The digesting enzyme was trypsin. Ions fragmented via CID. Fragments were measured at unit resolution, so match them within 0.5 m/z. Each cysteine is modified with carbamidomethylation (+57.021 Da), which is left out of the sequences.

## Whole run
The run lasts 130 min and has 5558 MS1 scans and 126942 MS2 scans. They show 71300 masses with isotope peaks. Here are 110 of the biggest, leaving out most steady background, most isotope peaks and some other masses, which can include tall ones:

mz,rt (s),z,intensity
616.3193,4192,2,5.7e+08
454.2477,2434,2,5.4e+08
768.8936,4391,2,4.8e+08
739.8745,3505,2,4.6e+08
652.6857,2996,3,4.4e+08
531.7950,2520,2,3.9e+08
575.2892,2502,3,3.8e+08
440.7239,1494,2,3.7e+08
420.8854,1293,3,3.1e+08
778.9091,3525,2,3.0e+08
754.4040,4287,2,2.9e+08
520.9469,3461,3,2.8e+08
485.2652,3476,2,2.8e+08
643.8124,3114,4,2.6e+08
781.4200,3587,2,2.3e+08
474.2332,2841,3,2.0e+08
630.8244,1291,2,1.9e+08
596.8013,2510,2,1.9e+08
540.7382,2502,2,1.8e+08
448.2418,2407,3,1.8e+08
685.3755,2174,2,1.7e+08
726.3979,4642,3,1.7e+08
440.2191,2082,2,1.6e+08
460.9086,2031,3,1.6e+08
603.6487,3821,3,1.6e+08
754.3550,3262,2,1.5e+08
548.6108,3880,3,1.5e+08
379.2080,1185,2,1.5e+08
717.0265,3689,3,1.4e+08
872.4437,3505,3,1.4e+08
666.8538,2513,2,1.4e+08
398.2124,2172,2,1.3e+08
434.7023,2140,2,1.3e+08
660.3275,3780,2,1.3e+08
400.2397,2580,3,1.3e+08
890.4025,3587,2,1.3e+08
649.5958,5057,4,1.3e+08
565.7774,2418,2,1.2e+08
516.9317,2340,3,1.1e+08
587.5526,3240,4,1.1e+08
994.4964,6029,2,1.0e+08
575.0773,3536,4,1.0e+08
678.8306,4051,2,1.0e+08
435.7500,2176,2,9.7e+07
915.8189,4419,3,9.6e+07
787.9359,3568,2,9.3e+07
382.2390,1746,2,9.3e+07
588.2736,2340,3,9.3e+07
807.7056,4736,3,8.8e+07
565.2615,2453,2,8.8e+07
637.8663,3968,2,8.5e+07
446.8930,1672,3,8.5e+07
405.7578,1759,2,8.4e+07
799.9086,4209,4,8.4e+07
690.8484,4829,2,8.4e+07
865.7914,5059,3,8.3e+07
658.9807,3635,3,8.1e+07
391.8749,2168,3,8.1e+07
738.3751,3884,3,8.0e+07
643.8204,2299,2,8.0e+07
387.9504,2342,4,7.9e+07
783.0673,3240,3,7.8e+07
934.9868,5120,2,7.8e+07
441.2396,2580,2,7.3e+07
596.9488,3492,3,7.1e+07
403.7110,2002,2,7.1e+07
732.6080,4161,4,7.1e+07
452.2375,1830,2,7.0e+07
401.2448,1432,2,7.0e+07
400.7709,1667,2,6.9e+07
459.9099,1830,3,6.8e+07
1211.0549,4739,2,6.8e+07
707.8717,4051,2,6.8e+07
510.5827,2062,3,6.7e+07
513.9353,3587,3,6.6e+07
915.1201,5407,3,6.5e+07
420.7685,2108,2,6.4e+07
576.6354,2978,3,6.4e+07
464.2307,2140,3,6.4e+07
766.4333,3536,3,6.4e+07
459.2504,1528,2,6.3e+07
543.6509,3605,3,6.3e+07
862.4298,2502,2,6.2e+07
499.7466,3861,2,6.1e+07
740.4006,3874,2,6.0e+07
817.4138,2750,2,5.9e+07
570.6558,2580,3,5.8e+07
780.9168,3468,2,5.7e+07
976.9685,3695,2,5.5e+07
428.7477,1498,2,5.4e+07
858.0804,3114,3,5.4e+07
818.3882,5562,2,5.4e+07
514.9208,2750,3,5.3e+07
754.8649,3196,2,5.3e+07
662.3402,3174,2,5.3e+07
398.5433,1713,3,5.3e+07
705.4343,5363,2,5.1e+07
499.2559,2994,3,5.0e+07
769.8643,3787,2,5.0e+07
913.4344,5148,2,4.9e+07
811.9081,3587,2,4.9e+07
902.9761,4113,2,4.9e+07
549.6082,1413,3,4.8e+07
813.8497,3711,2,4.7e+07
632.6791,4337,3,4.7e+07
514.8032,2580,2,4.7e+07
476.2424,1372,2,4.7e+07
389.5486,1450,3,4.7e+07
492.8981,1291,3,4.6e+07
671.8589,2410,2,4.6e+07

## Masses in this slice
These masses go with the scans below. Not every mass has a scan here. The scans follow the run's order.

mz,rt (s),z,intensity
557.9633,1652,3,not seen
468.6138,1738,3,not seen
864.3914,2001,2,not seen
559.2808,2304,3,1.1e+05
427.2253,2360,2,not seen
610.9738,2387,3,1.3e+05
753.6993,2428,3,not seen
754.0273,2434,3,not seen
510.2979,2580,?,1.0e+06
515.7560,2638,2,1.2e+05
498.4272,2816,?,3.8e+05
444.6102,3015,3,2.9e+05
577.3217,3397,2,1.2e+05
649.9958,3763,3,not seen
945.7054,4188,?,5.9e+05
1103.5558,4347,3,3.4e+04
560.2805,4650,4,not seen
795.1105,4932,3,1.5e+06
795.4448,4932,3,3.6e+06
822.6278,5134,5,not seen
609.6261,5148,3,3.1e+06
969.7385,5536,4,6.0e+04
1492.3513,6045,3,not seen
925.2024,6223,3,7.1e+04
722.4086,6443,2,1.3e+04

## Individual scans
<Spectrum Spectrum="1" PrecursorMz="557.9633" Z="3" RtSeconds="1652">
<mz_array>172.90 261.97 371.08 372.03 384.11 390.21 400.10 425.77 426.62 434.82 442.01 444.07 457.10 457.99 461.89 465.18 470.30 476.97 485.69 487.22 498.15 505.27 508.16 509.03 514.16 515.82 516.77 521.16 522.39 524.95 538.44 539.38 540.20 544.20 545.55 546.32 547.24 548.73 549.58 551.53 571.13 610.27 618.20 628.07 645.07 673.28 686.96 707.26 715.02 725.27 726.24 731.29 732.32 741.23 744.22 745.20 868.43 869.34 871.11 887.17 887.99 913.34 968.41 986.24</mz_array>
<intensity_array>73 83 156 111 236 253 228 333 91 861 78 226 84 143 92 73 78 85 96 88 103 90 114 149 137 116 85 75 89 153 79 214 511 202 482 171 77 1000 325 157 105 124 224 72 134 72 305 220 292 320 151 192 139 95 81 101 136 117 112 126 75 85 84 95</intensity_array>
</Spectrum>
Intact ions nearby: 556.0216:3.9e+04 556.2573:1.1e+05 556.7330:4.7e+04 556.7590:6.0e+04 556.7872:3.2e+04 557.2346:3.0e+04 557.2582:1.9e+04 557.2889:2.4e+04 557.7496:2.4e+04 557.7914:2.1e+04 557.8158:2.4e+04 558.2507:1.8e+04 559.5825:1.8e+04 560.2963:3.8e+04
Fragment ions:
mz,ion
522.39,b10²⁺
618.20,b6
715.02,b13²⁺ or y12²⁺
731.29,b7
Top candidate: AGDM(+15.99)LNLALKEQQPK (0.55)

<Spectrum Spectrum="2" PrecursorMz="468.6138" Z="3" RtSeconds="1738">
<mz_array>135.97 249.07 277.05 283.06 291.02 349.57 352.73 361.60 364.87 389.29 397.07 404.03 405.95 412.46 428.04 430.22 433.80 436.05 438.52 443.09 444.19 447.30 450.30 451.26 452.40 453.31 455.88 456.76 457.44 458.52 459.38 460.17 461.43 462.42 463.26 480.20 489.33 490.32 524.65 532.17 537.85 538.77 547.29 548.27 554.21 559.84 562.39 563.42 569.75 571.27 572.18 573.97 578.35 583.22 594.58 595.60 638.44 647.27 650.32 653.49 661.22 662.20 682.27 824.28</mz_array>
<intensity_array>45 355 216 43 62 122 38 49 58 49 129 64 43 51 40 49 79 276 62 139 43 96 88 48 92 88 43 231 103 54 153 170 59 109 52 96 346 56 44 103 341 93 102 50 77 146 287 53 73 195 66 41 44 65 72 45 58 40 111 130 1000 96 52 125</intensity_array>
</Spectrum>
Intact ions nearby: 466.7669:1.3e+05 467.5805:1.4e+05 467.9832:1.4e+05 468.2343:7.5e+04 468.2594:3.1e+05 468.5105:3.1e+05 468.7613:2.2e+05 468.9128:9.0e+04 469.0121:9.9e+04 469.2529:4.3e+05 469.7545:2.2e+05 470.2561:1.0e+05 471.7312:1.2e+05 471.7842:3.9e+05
Fragment ions:
mz,ion
405.95,y7²⁺
460.17,b9²⁺
489.33,y9²⁺
537.85,y10²⁺
573.97,y11²⁺
583.22,y5
638.44,y12²⁺
682.27,y6
Top candidate: KEAPPAKVPEIPK (0.99)

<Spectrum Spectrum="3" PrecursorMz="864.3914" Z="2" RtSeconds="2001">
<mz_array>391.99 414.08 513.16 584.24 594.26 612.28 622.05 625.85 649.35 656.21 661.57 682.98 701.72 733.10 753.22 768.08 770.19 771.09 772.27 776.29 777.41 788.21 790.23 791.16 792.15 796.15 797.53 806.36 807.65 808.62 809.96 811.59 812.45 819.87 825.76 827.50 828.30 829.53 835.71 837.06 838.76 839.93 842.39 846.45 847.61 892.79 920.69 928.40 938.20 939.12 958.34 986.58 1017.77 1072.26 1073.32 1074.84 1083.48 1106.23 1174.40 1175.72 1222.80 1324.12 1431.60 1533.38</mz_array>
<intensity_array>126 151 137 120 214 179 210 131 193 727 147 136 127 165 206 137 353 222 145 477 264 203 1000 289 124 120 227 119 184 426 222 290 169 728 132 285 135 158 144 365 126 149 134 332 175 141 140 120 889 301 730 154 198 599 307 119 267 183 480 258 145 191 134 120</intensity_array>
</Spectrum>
Fragment ions:
mz,ion
391.99,y4
622.05,y6
656.21,b7
753.22,b8-NH3
770.19,b8
771.09,b8 M+1
790.23,y8
791.16,y8 M+1
938.20,b10
939.12,b10 M+1
958.34,y10
1072.26,y11
1073.32,y11 M+1
Top candidate: AGEAPTENPAPATEQSSA (0.90)

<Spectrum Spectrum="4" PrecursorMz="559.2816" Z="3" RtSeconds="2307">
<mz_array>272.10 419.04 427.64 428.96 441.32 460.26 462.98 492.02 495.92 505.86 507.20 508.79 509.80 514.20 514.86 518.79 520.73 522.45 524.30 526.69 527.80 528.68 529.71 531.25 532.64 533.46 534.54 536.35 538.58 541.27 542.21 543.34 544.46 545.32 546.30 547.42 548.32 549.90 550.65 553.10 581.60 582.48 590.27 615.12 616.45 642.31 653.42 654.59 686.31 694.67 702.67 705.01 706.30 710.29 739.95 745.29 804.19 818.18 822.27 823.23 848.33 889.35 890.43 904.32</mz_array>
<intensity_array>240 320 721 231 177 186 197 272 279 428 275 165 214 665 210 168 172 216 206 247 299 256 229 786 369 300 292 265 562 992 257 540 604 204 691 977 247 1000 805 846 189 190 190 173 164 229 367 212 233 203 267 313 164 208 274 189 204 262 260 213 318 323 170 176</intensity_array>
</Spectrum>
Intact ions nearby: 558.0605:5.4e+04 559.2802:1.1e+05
Fragment ions:
mz,ion
272.10,b3
427.64,y8²⁺
460.26,b10²⁺
495.92,b11²⁺
514.20,y4
531.25,b12²⁺
686.31,y6
822.27,b9
Top candidate: SPSPPPDGSPAATPEIR (0.90)

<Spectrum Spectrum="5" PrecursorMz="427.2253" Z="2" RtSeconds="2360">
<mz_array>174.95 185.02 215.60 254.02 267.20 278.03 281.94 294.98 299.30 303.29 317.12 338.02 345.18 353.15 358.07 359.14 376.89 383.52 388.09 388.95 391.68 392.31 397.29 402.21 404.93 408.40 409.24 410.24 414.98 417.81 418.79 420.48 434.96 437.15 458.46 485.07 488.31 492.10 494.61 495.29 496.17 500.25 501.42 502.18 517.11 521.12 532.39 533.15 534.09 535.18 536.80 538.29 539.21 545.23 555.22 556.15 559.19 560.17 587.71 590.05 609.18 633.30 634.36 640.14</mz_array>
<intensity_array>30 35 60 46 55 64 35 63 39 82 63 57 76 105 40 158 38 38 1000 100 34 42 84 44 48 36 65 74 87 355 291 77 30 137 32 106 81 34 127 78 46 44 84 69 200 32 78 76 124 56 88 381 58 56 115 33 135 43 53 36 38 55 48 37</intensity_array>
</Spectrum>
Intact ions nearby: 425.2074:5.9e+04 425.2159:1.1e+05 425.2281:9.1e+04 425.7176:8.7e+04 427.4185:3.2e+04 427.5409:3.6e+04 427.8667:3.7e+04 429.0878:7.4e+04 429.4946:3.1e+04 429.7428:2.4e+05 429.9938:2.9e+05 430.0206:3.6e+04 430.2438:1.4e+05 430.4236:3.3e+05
Fragment ions: no assignments
Top candidate: unassigned

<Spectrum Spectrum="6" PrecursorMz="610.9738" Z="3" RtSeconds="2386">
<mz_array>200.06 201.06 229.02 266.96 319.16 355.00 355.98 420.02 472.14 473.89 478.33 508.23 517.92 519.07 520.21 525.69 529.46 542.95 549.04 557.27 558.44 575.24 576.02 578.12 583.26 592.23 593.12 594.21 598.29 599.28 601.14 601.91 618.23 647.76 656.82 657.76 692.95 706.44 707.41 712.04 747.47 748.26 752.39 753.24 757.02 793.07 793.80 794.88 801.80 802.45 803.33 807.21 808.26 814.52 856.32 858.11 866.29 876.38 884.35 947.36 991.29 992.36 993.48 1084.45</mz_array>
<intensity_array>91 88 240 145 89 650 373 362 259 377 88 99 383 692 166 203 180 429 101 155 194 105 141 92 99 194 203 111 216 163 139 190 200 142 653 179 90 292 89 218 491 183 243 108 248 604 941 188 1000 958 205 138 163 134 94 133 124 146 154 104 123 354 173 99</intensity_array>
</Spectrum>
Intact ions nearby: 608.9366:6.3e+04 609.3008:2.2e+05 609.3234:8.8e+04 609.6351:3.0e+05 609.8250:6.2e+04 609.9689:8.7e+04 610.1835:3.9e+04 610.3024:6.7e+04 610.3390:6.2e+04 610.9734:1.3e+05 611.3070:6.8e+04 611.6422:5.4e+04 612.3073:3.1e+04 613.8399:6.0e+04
Fragment ions:
mz,ion
229.02,b2
319.16,y3
420.02,y4
473.89,y9²⁺
478.33,b9²⁺
519.07,y5
520.21,y5 M+1
542.95,b10²⁺
578.12,y16³⁺
583.26,b5
598.29,b11-H2O²⁺
618.23,y6
656.82,b12²⁺
706.44,b13²⁺
747.47,y7
752.39,y14²⁺
757.02,b14²⁺
801.80,y15²⁺
814.52,b15²⁺
866.29,y16²⁺ or b8-H2O
876.38,y8
884.35,b8
947.36,y9
1084.45,b10
Top candidate: VEVVRDGEAEEVVTN(+0.98)GK (0.98)

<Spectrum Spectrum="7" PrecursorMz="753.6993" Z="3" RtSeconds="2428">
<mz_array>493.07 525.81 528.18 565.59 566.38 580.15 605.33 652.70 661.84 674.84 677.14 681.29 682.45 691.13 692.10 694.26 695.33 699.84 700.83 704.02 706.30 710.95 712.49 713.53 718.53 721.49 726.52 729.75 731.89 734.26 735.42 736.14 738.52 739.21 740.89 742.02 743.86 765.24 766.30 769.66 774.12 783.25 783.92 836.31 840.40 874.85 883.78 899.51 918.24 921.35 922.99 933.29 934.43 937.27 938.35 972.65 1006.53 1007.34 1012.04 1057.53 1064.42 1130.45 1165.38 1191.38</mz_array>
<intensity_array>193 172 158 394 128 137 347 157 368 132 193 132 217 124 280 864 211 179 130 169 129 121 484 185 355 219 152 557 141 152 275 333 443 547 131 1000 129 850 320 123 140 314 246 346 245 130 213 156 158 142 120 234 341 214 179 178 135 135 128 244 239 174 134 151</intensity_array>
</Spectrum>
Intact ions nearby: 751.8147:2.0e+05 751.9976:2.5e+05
Fragment ions:
mz,ion
493.07,y5
525.81,y11²⁺
580.15,y6
605.33,b11²⁺
661.84,b12²⁺
694.26,y7
695.33,y7 M+1
712.49,b13²⁺
765.24,y8
766.30,y8 M+1
783.25,b15²⁺
836.31,y9
840.40,b16²⁺
883.78,b17²⁺
937.27,y10
972.65,y19²⁺
1006.53,b20²⁺
Top candidate: ESVTTDAGRYEITAANSSGTTK (0.90)

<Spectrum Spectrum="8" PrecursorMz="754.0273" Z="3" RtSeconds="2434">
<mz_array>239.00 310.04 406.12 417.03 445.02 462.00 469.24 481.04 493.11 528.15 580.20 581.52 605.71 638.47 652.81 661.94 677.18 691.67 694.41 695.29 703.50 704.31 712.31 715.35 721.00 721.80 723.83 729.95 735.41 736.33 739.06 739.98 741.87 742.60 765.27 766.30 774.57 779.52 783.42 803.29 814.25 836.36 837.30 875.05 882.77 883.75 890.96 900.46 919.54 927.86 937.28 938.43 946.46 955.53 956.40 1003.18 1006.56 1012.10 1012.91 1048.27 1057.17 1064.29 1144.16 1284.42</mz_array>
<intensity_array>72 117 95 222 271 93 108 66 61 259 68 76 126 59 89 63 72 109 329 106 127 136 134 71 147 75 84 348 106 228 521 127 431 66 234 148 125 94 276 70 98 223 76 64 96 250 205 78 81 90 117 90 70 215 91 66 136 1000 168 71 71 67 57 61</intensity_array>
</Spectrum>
Fragment ions:
mz,ion
406.12,y4
417.03,b4
469.24,y10²⁺
493.11,y5
580.20,y6
605.71,b11²⁺
652.81,b12-H2O²⁺
661.94,b12²⁺
677.18,y7-NH3
694.41,y7
695.29,y7 M+1
703.50,b13-H2O²⁺
704.31,b7
712.31,b13²⁺
739.06,b14-H2O²⁺
765.27,y8
766.30,y8 M+1
774.57,b15-H2O²⁺
783.42,b15²⁺
814.25,y16²⁺
836.36,y9
837.30,y9 M+1
875.05,b17-H2O²⁺
883.75,b17²⁺
900.46,b9-NH3
927.86,b18²⁺
937.28,y10
1006.56,b20²⁺
Top candidate: ESVTTDAGRYEITAANSSGTTK selected as M+1 (0.80)

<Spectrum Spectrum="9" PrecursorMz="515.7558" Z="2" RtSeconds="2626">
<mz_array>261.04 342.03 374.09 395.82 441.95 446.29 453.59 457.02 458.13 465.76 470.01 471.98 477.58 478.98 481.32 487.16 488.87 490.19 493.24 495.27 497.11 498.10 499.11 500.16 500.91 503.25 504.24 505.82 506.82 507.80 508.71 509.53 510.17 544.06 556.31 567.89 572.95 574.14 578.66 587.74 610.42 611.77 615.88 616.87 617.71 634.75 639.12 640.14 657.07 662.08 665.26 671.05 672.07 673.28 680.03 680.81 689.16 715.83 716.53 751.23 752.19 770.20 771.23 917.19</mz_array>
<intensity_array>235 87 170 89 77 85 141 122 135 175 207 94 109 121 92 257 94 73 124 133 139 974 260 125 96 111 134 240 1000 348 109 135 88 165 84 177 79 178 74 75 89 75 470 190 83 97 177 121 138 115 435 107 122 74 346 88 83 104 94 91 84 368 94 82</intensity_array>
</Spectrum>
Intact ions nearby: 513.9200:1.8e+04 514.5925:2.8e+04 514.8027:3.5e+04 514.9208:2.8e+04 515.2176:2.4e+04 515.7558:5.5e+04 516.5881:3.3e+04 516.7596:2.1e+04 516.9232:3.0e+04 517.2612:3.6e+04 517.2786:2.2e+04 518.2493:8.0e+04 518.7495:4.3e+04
Fragment ions:
mz,ion
261.04,y2
342.03,b3
374.09,y3
395.82,y7²⁺
457.02,b4
487.16,y4
506.82,p-H2O²⁺
544.06,b5
574.14,y5
639.12,b6-H2O
657.07,b6
689.16,y6
770.20,b7
771.23,b7 M+1
Top candidate: (-17.03)-QETDSLLNK (0.98)

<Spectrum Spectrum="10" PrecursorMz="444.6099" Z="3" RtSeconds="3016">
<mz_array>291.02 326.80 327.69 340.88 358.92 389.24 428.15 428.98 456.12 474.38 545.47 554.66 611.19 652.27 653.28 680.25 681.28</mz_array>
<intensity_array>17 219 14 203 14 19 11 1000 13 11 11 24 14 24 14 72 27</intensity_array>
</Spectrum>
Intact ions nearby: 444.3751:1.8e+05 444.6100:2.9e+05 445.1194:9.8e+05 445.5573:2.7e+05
Fragment ions:
mz,ion
326.80,y6²⁺
340.88,b6²⁺
652.27,y6
680.25,b6
681.28,b6 M+1
Top candidate: REVVPVPVALPR (0.90)

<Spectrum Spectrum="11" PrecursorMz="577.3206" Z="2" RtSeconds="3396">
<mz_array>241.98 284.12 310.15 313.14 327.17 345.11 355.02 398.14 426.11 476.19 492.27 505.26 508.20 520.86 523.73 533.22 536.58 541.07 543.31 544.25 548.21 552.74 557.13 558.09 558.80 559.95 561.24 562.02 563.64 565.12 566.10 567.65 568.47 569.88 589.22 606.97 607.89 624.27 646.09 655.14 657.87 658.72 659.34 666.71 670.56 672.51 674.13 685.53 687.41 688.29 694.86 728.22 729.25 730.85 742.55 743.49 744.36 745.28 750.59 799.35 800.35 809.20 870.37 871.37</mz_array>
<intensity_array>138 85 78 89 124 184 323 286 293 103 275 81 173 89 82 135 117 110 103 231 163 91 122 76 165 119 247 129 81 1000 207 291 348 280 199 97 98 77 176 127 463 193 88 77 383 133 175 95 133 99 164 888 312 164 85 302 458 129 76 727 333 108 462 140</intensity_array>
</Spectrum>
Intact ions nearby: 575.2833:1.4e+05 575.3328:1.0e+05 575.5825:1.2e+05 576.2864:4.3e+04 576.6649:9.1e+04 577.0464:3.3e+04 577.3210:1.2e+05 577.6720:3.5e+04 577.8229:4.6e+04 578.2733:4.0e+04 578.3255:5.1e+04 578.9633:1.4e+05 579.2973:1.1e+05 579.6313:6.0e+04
Fragment ions:
mz,ion
284.12,b3
327.17,a4 or y3-H2O
345.11,y3
355.02,b4
426.11,b5
492.27,y9²⁺
508.20,y4
520.86,y10²⁺
565.12,y5
566.10,y5 M+1
568.47,p-H2O²⁺
589.22,b6
646.09,b7
728.22,y6
729.25,y6 M+1
799.35,y7
800.35,y7 M+1
809.20,b8
870.37,y8
871.37,y8 M+1
Top candidate: LGLAAYGYGIR (0.99)

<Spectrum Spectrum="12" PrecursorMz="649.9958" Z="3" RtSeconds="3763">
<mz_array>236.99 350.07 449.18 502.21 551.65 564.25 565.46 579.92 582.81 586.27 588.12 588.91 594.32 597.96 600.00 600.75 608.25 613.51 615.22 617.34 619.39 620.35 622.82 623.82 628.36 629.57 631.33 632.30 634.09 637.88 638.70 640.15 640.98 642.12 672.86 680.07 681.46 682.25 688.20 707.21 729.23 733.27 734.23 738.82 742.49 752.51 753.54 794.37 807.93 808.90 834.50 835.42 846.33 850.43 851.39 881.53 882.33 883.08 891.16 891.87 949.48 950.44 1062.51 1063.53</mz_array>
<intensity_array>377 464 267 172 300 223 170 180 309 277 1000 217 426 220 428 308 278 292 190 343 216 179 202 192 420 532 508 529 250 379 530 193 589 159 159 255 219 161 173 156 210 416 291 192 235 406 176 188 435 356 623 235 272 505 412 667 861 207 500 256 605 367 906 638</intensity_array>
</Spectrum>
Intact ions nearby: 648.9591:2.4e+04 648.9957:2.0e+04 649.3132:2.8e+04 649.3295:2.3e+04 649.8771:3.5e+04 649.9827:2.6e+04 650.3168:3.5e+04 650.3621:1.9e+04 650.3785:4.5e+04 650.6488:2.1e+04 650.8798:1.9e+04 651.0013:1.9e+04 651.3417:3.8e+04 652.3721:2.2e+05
Fragment ions:
mz,ion
551.65,b10²⁺
564.25,y10²⁺
586.27,y5
588.12,y15³⁺
608.25,b11²⁺
628.36,y11²⁺
631.33,y16³⁺
672.86,b12-H2O²⁺
733.27,y6
738.82,b13²⁺
742.49,y13²⁺
807.93,y14²⁺
846.33,y7
881.53,y15²⁺
Top candidate: GEM(+15.99)MDLQHGSLFLKTPK (0.90) / GEMM(+15.99)DLQHGSLFLKTPK (0.10)
The doubt is over which residue is modified.

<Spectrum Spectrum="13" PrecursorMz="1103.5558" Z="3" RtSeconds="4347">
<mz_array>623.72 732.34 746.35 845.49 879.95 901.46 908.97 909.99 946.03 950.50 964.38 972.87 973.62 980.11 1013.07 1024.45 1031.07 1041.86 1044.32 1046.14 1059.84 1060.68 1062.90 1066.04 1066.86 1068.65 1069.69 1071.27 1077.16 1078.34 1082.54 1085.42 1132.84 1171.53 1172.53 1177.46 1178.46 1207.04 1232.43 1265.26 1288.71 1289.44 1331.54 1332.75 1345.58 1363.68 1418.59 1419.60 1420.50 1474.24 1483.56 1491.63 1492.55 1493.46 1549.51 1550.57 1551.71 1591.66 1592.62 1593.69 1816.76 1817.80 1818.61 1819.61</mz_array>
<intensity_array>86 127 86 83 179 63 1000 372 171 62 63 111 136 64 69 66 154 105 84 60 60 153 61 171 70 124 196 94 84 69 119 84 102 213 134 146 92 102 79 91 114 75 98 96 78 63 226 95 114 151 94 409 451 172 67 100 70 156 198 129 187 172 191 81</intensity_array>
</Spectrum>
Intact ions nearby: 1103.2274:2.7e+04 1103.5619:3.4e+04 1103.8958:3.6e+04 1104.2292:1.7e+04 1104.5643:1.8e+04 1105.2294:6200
Fragment ions:
mz,ion
732.34,y7
746.35,b14²⁺
845.49,y8
879.95,b17²⁺
908.97,y17²⁺
972.87,y18²⁺
980.11,b19-H2O²⁺
1059.84,b20-H2O²⁺
1066.04,y20²⁺
1171.53,y11
1172.53,y11 M+1
1177.46,b11
1178.46,b11 M+1
1207.04,y23²⁺
1232.43,b23²⁺
1288.71,b24²⁺
1331.54,y12
1345.58,b13-H2O
1363.68,b13
1418.59,y13
1419.60,y13 M+1
1474.24,b28-H2O²⁺
1483.56,b28²⁺
1491.63,b14
1492.55,b14 M+1
1549.51,y14
1816.76,y17
1817.80,y17 M+1
Top candidate: AFPSHLENPLASVQPGLMSCPQTLSNTSPVK selected as M+1 (0.90)

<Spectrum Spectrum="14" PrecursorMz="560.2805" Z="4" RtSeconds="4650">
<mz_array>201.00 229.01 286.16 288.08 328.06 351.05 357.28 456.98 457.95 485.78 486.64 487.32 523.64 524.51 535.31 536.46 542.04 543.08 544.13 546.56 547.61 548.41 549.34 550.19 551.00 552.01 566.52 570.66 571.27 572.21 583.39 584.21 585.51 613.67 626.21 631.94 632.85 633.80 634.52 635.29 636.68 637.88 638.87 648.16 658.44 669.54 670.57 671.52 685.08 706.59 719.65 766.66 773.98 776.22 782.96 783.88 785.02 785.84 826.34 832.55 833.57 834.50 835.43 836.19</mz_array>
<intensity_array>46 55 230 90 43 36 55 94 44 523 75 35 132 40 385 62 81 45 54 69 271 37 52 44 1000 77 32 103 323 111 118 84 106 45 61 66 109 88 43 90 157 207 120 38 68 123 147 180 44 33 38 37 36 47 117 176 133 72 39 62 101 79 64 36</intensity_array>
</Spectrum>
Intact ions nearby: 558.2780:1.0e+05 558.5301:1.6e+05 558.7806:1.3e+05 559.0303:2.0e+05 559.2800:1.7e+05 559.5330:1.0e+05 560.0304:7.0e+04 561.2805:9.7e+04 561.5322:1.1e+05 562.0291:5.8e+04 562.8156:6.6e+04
Fragment ions:
mz,ion
535.31,y12²⁺
585.51,b13²⁺
669.54,b15²⁺
783.88,y19²⁺
833.57,b19²⁺
Top candidate: EERGEAAAAGAGVPAEAAGRGAGGR (0.90)

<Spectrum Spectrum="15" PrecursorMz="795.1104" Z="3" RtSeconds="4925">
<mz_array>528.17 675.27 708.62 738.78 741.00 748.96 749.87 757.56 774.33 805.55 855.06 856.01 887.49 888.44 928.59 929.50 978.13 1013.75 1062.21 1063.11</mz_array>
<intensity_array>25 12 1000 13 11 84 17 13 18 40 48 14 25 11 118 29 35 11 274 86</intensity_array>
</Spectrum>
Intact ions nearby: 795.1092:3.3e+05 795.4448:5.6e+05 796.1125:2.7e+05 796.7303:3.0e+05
Fragment ions:
mz,ion
528.17,b5
708.62,y19³⁺
748.96,y13²⁺
805.55,y14²⁺
855.06,y15²⁺
887.49,b8
888.44,b8 M+1
928.59,y16²⁺
978.13,y17²⁺
1062.21,y19²⁺
Top candidate: LFPAVFVLPTHQNVVQFELGK (0.90)

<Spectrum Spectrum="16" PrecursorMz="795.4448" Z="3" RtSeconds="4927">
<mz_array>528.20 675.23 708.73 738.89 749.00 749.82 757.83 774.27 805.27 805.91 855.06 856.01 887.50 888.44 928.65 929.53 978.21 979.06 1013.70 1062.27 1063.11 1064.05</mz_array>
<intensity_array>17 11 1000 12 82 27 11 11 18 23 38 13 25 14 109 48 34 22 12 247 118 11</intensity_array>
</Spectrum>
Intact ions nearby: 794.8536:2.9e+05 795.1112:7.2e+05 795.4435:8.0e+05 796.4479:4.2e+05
Fragment ions:
mz,ion
708.73,y19³⁺
749.00,y13²⁺
805.91,y14²⁺
855.06,y15²⁺
887.50,b8
888.44,b8 M+1
928.65,y16²⁺
978.21,y17²⁺
1062.27,y19²⁺
Top candidate: LFPAVFVLPTHQNVVQFELGK selected as M+1 (0.85)

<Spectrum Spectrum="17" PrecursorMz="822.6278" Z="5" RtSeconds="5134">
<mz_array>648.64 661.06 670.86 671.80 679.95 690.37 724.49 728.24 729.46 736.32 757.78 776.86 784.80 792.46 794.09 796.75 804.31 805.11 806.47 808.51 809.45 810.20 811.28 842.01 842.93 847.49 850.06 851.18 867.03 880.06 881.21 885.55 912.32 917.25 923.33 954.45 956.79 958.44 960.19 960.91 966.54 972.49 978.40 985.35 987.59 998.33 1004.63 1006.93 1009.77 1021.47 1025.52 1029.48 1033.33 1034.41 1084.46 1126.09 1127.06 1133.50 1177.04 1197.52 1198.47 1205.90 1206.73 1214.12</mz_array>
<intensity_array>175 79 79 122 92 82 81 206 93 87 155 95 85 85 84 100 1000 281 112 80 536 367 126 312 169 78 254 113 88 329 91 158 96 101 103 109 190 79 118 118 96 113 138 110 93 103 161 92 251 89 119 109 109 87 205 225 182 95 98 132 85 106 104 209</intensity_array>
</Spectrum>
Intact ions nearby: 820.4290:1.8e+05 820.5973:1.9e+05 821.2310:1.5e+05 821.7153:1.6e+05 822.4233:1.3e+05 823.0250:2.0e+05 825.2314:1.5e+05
Fragment ions: no assignments
Top candidate: no peptide assigned

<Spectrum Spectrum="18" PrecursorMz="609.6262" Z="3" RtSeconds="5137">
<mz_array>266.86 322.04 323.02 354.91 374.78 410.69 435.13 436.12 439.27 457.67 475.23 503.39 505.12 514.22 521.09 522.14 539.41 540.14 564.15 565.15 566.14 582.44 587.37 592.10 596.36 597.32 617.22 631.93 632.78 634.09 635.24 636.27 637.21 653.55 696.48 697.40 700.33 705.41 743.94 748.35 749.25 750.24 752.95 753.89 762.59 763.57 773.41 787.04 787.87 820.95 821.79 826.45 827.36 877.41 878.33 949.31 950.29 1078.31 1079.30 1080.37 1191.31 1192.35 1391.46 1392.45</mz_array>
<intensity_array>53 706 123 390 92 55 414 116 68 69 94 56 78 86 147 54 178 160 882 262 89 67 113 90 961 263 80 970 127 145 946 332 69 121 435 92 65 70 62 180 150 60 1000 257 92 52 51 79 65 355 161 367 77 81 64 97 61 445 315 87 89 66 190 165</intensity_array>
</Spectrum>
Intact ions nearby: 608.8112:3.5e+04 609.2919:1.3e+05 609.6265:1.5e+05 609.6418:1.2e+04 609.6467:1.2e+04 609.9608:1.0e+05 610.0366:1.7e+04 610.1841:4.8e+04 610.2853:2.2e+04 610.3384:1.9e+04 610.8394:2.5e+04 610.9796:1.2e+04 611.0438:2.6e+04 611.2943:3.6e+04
Fragment ions:
mz,ion
322.04,y2
374.78,y6²⁺
410.69,b8²⁺
435.13,y3
436.12,y3 M+1
439.27,y7²⁺
475.23,b9²⁺
521.09,b5
522.14,b5 M+1
539.41,y9²⁺
540.14,b10²⁺
564.15,y4
565.15,y4 M+1
587.37,b11-H2O²⁺
596.36,b11²⁺
617.22,y5-H2O or b6-NH3
631.93,b12²⁺
634.09,b6
635.24,y5
636.27,y5 M+1
653.55,y11²⁺
696.48,b13²⁺
743.94,b14-H2O²⁺
748.35,y6
752.95,b14²⁺
820.95,y14²⁺
826.45,b15²⁺
877.41,y7
949.31,b9
950.29,b9 M+1
1078.31,b10
1079.30,b10 M+1
1191.31,b11
1391.46,b13
1392.45,b13 M+1
Top candidate: NADGYIDAEELAEIFR selected as M+1 (0.90)

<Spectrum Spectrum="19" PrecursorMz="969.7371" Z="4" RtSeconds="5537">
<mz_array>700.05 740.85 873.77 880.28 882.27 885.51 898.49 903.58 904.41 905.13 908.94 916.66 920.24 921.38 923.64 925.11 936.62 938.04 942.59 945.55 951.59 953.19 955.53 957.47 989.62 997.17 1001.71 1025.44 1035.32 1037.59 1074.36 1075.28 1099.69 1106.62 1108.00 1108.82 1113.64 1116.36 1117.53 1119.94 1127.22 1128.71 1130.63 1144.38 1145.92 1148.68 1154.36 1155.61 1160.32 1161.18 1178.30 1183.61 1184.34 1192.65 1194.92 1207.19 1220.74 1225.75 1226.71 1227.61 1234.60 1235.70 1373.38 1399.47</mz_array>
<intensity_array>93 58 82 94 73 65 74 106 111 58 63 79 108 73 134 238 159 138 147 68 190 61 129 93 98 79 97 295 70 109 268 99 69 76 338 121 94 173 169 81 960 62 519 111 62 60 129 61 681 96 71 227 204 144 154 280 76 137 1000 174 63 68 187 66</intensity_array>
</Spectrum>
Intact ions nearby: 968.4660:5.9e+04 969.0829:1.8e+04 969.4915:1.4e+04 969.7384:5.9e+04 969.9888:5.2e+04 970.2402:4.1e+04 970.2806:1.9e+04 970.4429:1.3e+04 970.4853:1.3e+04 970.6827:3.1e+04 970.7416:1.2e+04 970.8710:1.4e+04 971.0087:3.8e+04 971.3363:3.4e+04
Fragment ions:
mz,ion
880.28,y8
1001.71,y25³⁺
1025.44,y26³⁺
1074.36,y27³⁺
1106.62,b20-H2O²⁺
1108.00,y28³⁺
1127.22,y29³⁺
1130.63,y11-NH3
1160.32,y30³⁺
1226.71,y33³⁺
1234.60,y12
Top candidate: VVGAAVGTFAWYLTYGSWYHQPWSPGIPGHGLFPR selected as M+1 (0.60)

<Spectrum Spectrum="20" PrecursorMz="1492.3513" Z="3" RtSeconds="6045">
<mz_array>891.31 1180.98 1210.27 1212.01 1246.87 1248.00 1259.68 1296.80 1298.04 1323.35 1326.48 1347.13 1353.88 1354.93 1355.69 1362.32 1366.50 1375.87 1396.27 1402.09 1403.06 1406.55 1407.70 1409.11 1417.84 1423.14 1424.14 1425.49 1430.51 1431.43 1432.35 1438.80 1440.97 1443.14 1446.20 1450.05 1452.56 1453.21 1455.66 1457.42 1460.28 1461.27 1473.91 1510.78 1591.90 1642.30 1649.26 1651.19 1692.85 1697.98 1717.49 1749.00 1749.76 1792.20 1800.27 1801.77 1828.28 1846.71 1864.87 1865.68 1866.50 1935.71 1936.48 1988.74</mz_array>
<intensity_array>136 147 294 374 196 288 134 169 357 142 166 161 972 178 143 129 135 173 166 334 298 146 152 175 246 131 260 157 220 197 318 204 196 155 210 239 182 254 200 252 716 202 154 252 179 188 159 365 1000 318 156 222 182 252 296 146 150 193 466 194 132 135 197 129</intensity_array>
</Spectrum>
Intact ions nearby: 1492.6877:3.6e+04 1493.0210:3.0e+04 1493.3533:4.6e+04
Fragment ions:
mz,ion
1212.01,y21²⁺
1296.80,y23²⁺
1353.88,y24²⁺
1402.09,b26²⁺
1591.90,y28²⁺
1649.26,y29²⁺
1692.85,y30²⁺
1800.27,y32²⁺
1801.77,y15
Top candidate: TSVSEMLETLSDDDFVNVASFNSNAQDVSCFQHLVQAN(+0.98)VR (0.25) / TSVSEMLETLSDDDFVNVASFNSNAQDVSCFQHLVQ(+0.98)ANVR (0.20) / TSVSEMLETLSDDDFVNVASFNSNAQDVSCFQ(+0.98)HLVQANVR (0.15) / TSVSEMLETLSDDDFVNVASFN(+0.98)SNAQDVSCFQHLVQANVR (0.05)
The doubt is over which residue is modified.

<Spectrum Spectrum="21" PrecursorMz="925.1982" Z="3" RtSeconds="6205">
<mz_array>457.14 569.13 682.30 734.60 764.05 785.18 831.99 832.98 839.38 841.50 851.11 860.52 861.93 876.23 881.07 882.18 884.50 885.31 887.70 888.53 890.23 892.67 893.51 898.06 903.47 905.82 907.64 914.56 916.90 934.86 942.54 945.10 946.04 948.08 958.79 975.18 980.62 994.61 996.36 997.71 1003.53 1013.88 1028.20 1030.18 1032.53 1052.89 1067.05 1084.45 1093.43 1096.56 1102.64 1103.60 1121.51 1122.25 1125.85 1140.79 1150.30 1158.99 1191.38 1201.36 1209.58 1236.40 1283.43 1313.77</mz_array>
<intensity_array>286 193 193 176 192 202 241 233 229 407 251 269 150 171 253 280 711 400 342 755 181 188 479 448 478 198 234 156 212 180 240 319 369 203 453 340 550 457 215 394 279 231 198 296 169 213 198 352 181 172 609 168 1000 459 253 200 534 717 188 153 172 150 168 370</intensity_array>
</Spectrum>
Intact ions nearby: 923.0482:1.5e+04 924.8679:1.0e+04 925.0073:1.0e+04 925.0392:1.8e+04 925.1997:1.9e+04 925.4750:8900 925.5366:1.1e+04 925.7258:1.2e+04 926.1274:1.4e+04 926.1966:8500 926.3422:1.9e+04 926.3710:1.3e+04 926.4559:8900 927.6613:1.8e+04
Fragment ions:
mz,ion
457.14,y3
839.38,b16²⁺
884.50,y7
885.31,y7 M+1
888.53,b17²⁺
945.10,b18²⁺
994.61,b19²⁺
997.71,y8
1096.56,y9
1158.99,b22²⁺ or y21²⁺
1209.58,y10
1313.77,b24²⁺
Top candidate: IKDVIPQGAINELTALVLVNTIYFK selected as M+1 (0.85)

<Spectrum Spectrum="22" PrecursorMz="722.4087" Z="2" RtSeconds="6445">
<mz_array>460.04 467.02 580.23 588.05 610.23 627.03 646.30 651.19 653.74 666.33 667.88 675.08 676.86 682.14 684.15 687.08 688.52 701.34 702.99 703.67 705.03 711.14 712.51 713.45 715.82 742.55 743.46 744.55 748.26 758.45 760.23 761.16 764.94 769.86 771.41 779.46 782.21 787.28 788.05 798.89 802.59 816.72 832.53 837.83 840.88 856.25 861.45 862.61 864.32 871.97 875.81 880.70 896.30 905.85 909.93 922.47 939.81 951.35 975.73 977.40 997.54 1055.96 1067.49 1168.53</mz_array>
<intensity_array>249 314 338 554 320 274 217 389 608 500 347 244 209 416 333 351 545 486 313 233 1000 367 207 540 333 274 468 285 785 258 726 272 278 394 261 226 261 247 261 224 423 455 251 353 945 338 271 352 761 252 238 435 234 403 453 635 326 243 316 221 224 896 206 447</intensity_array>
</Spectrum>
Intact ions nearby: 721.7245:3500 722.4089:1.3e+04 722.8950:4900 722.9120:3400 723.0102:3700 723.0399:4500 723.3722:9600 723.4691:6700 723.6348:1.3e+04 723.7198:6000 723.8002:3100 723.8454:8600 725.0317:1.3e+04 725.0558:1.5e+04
Fragment ions:
mz,ion
460.04,y4
467.02,b4
580.23,b5
588.05,y5
610.23,y10²⁺
701.34,y6
713.45,p-H2O²⁺
743.46,b6
744.55,b6 M+1
856.25,b7
864.32,y7
977.40,y8
1168.53,b10
Top candidate: (-17.03)-QLLELYLQALEK (0.99)

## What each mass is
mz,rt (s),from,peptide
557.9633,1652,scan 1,AGDM(+15.99)LNLALKEQQPK (uncertain)
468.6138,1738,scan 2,KEAPPAKVPEIPK
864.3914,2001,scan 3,AGEAPTENPAPATEQSSA
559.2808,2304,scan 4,SPSPPPDGSPAATPEIR
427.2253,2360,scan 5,unknown
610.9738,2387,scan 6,VEVVRDGEAEEVVTN(+0.98)GK
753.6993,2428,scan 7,ESVTTDAGRYEITAANSSGTTK
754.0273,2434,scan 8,ESVTTDAGRYEITAANSSGTTK selected as M+1 (uncertain)
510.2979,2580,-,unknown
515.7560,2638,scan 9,(-17.03)-QETDSLLNK
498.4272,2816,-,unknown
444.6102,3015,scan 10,REVVPVPVALPR
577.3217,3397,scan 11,LGLAAYGYGIR
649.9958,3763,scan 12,GEM(+15.99)MDLQHGSLFLKTPK (site uncertain)
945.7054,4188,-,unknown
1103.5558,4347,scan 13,AFPSHLENPLASVQPGLMSCPQTLSNTSPVK selected as M+1
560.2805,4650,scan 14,EERGEAAAAGAGVPAEAAGRGAGGR
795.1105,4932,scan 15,LFPAVFVLPTHQNVVQFELGK
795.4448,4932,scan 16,LFPAVFVLPTHQNVVQFELGK selected as M+1
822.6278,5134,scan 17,unknown
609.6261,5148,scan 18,NADGYIDAEELAEIFR selected as M+1
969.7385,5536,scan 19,VVGAAVGTFAWYLTYGSWYHQPWSPGIPGHGLFPR selected as M+1 (uncertain)
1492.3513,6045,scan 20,TSVSEMLETLSDDDFVNVASFNSNAQDVSCFQHLVQAN(+0.98)VR (only a guess)
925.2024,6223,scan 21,IKDVIPQGAINELTALVLVNTIYFK selected as M+1
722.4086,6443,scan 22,(-17.03)-QLLELYLQALEK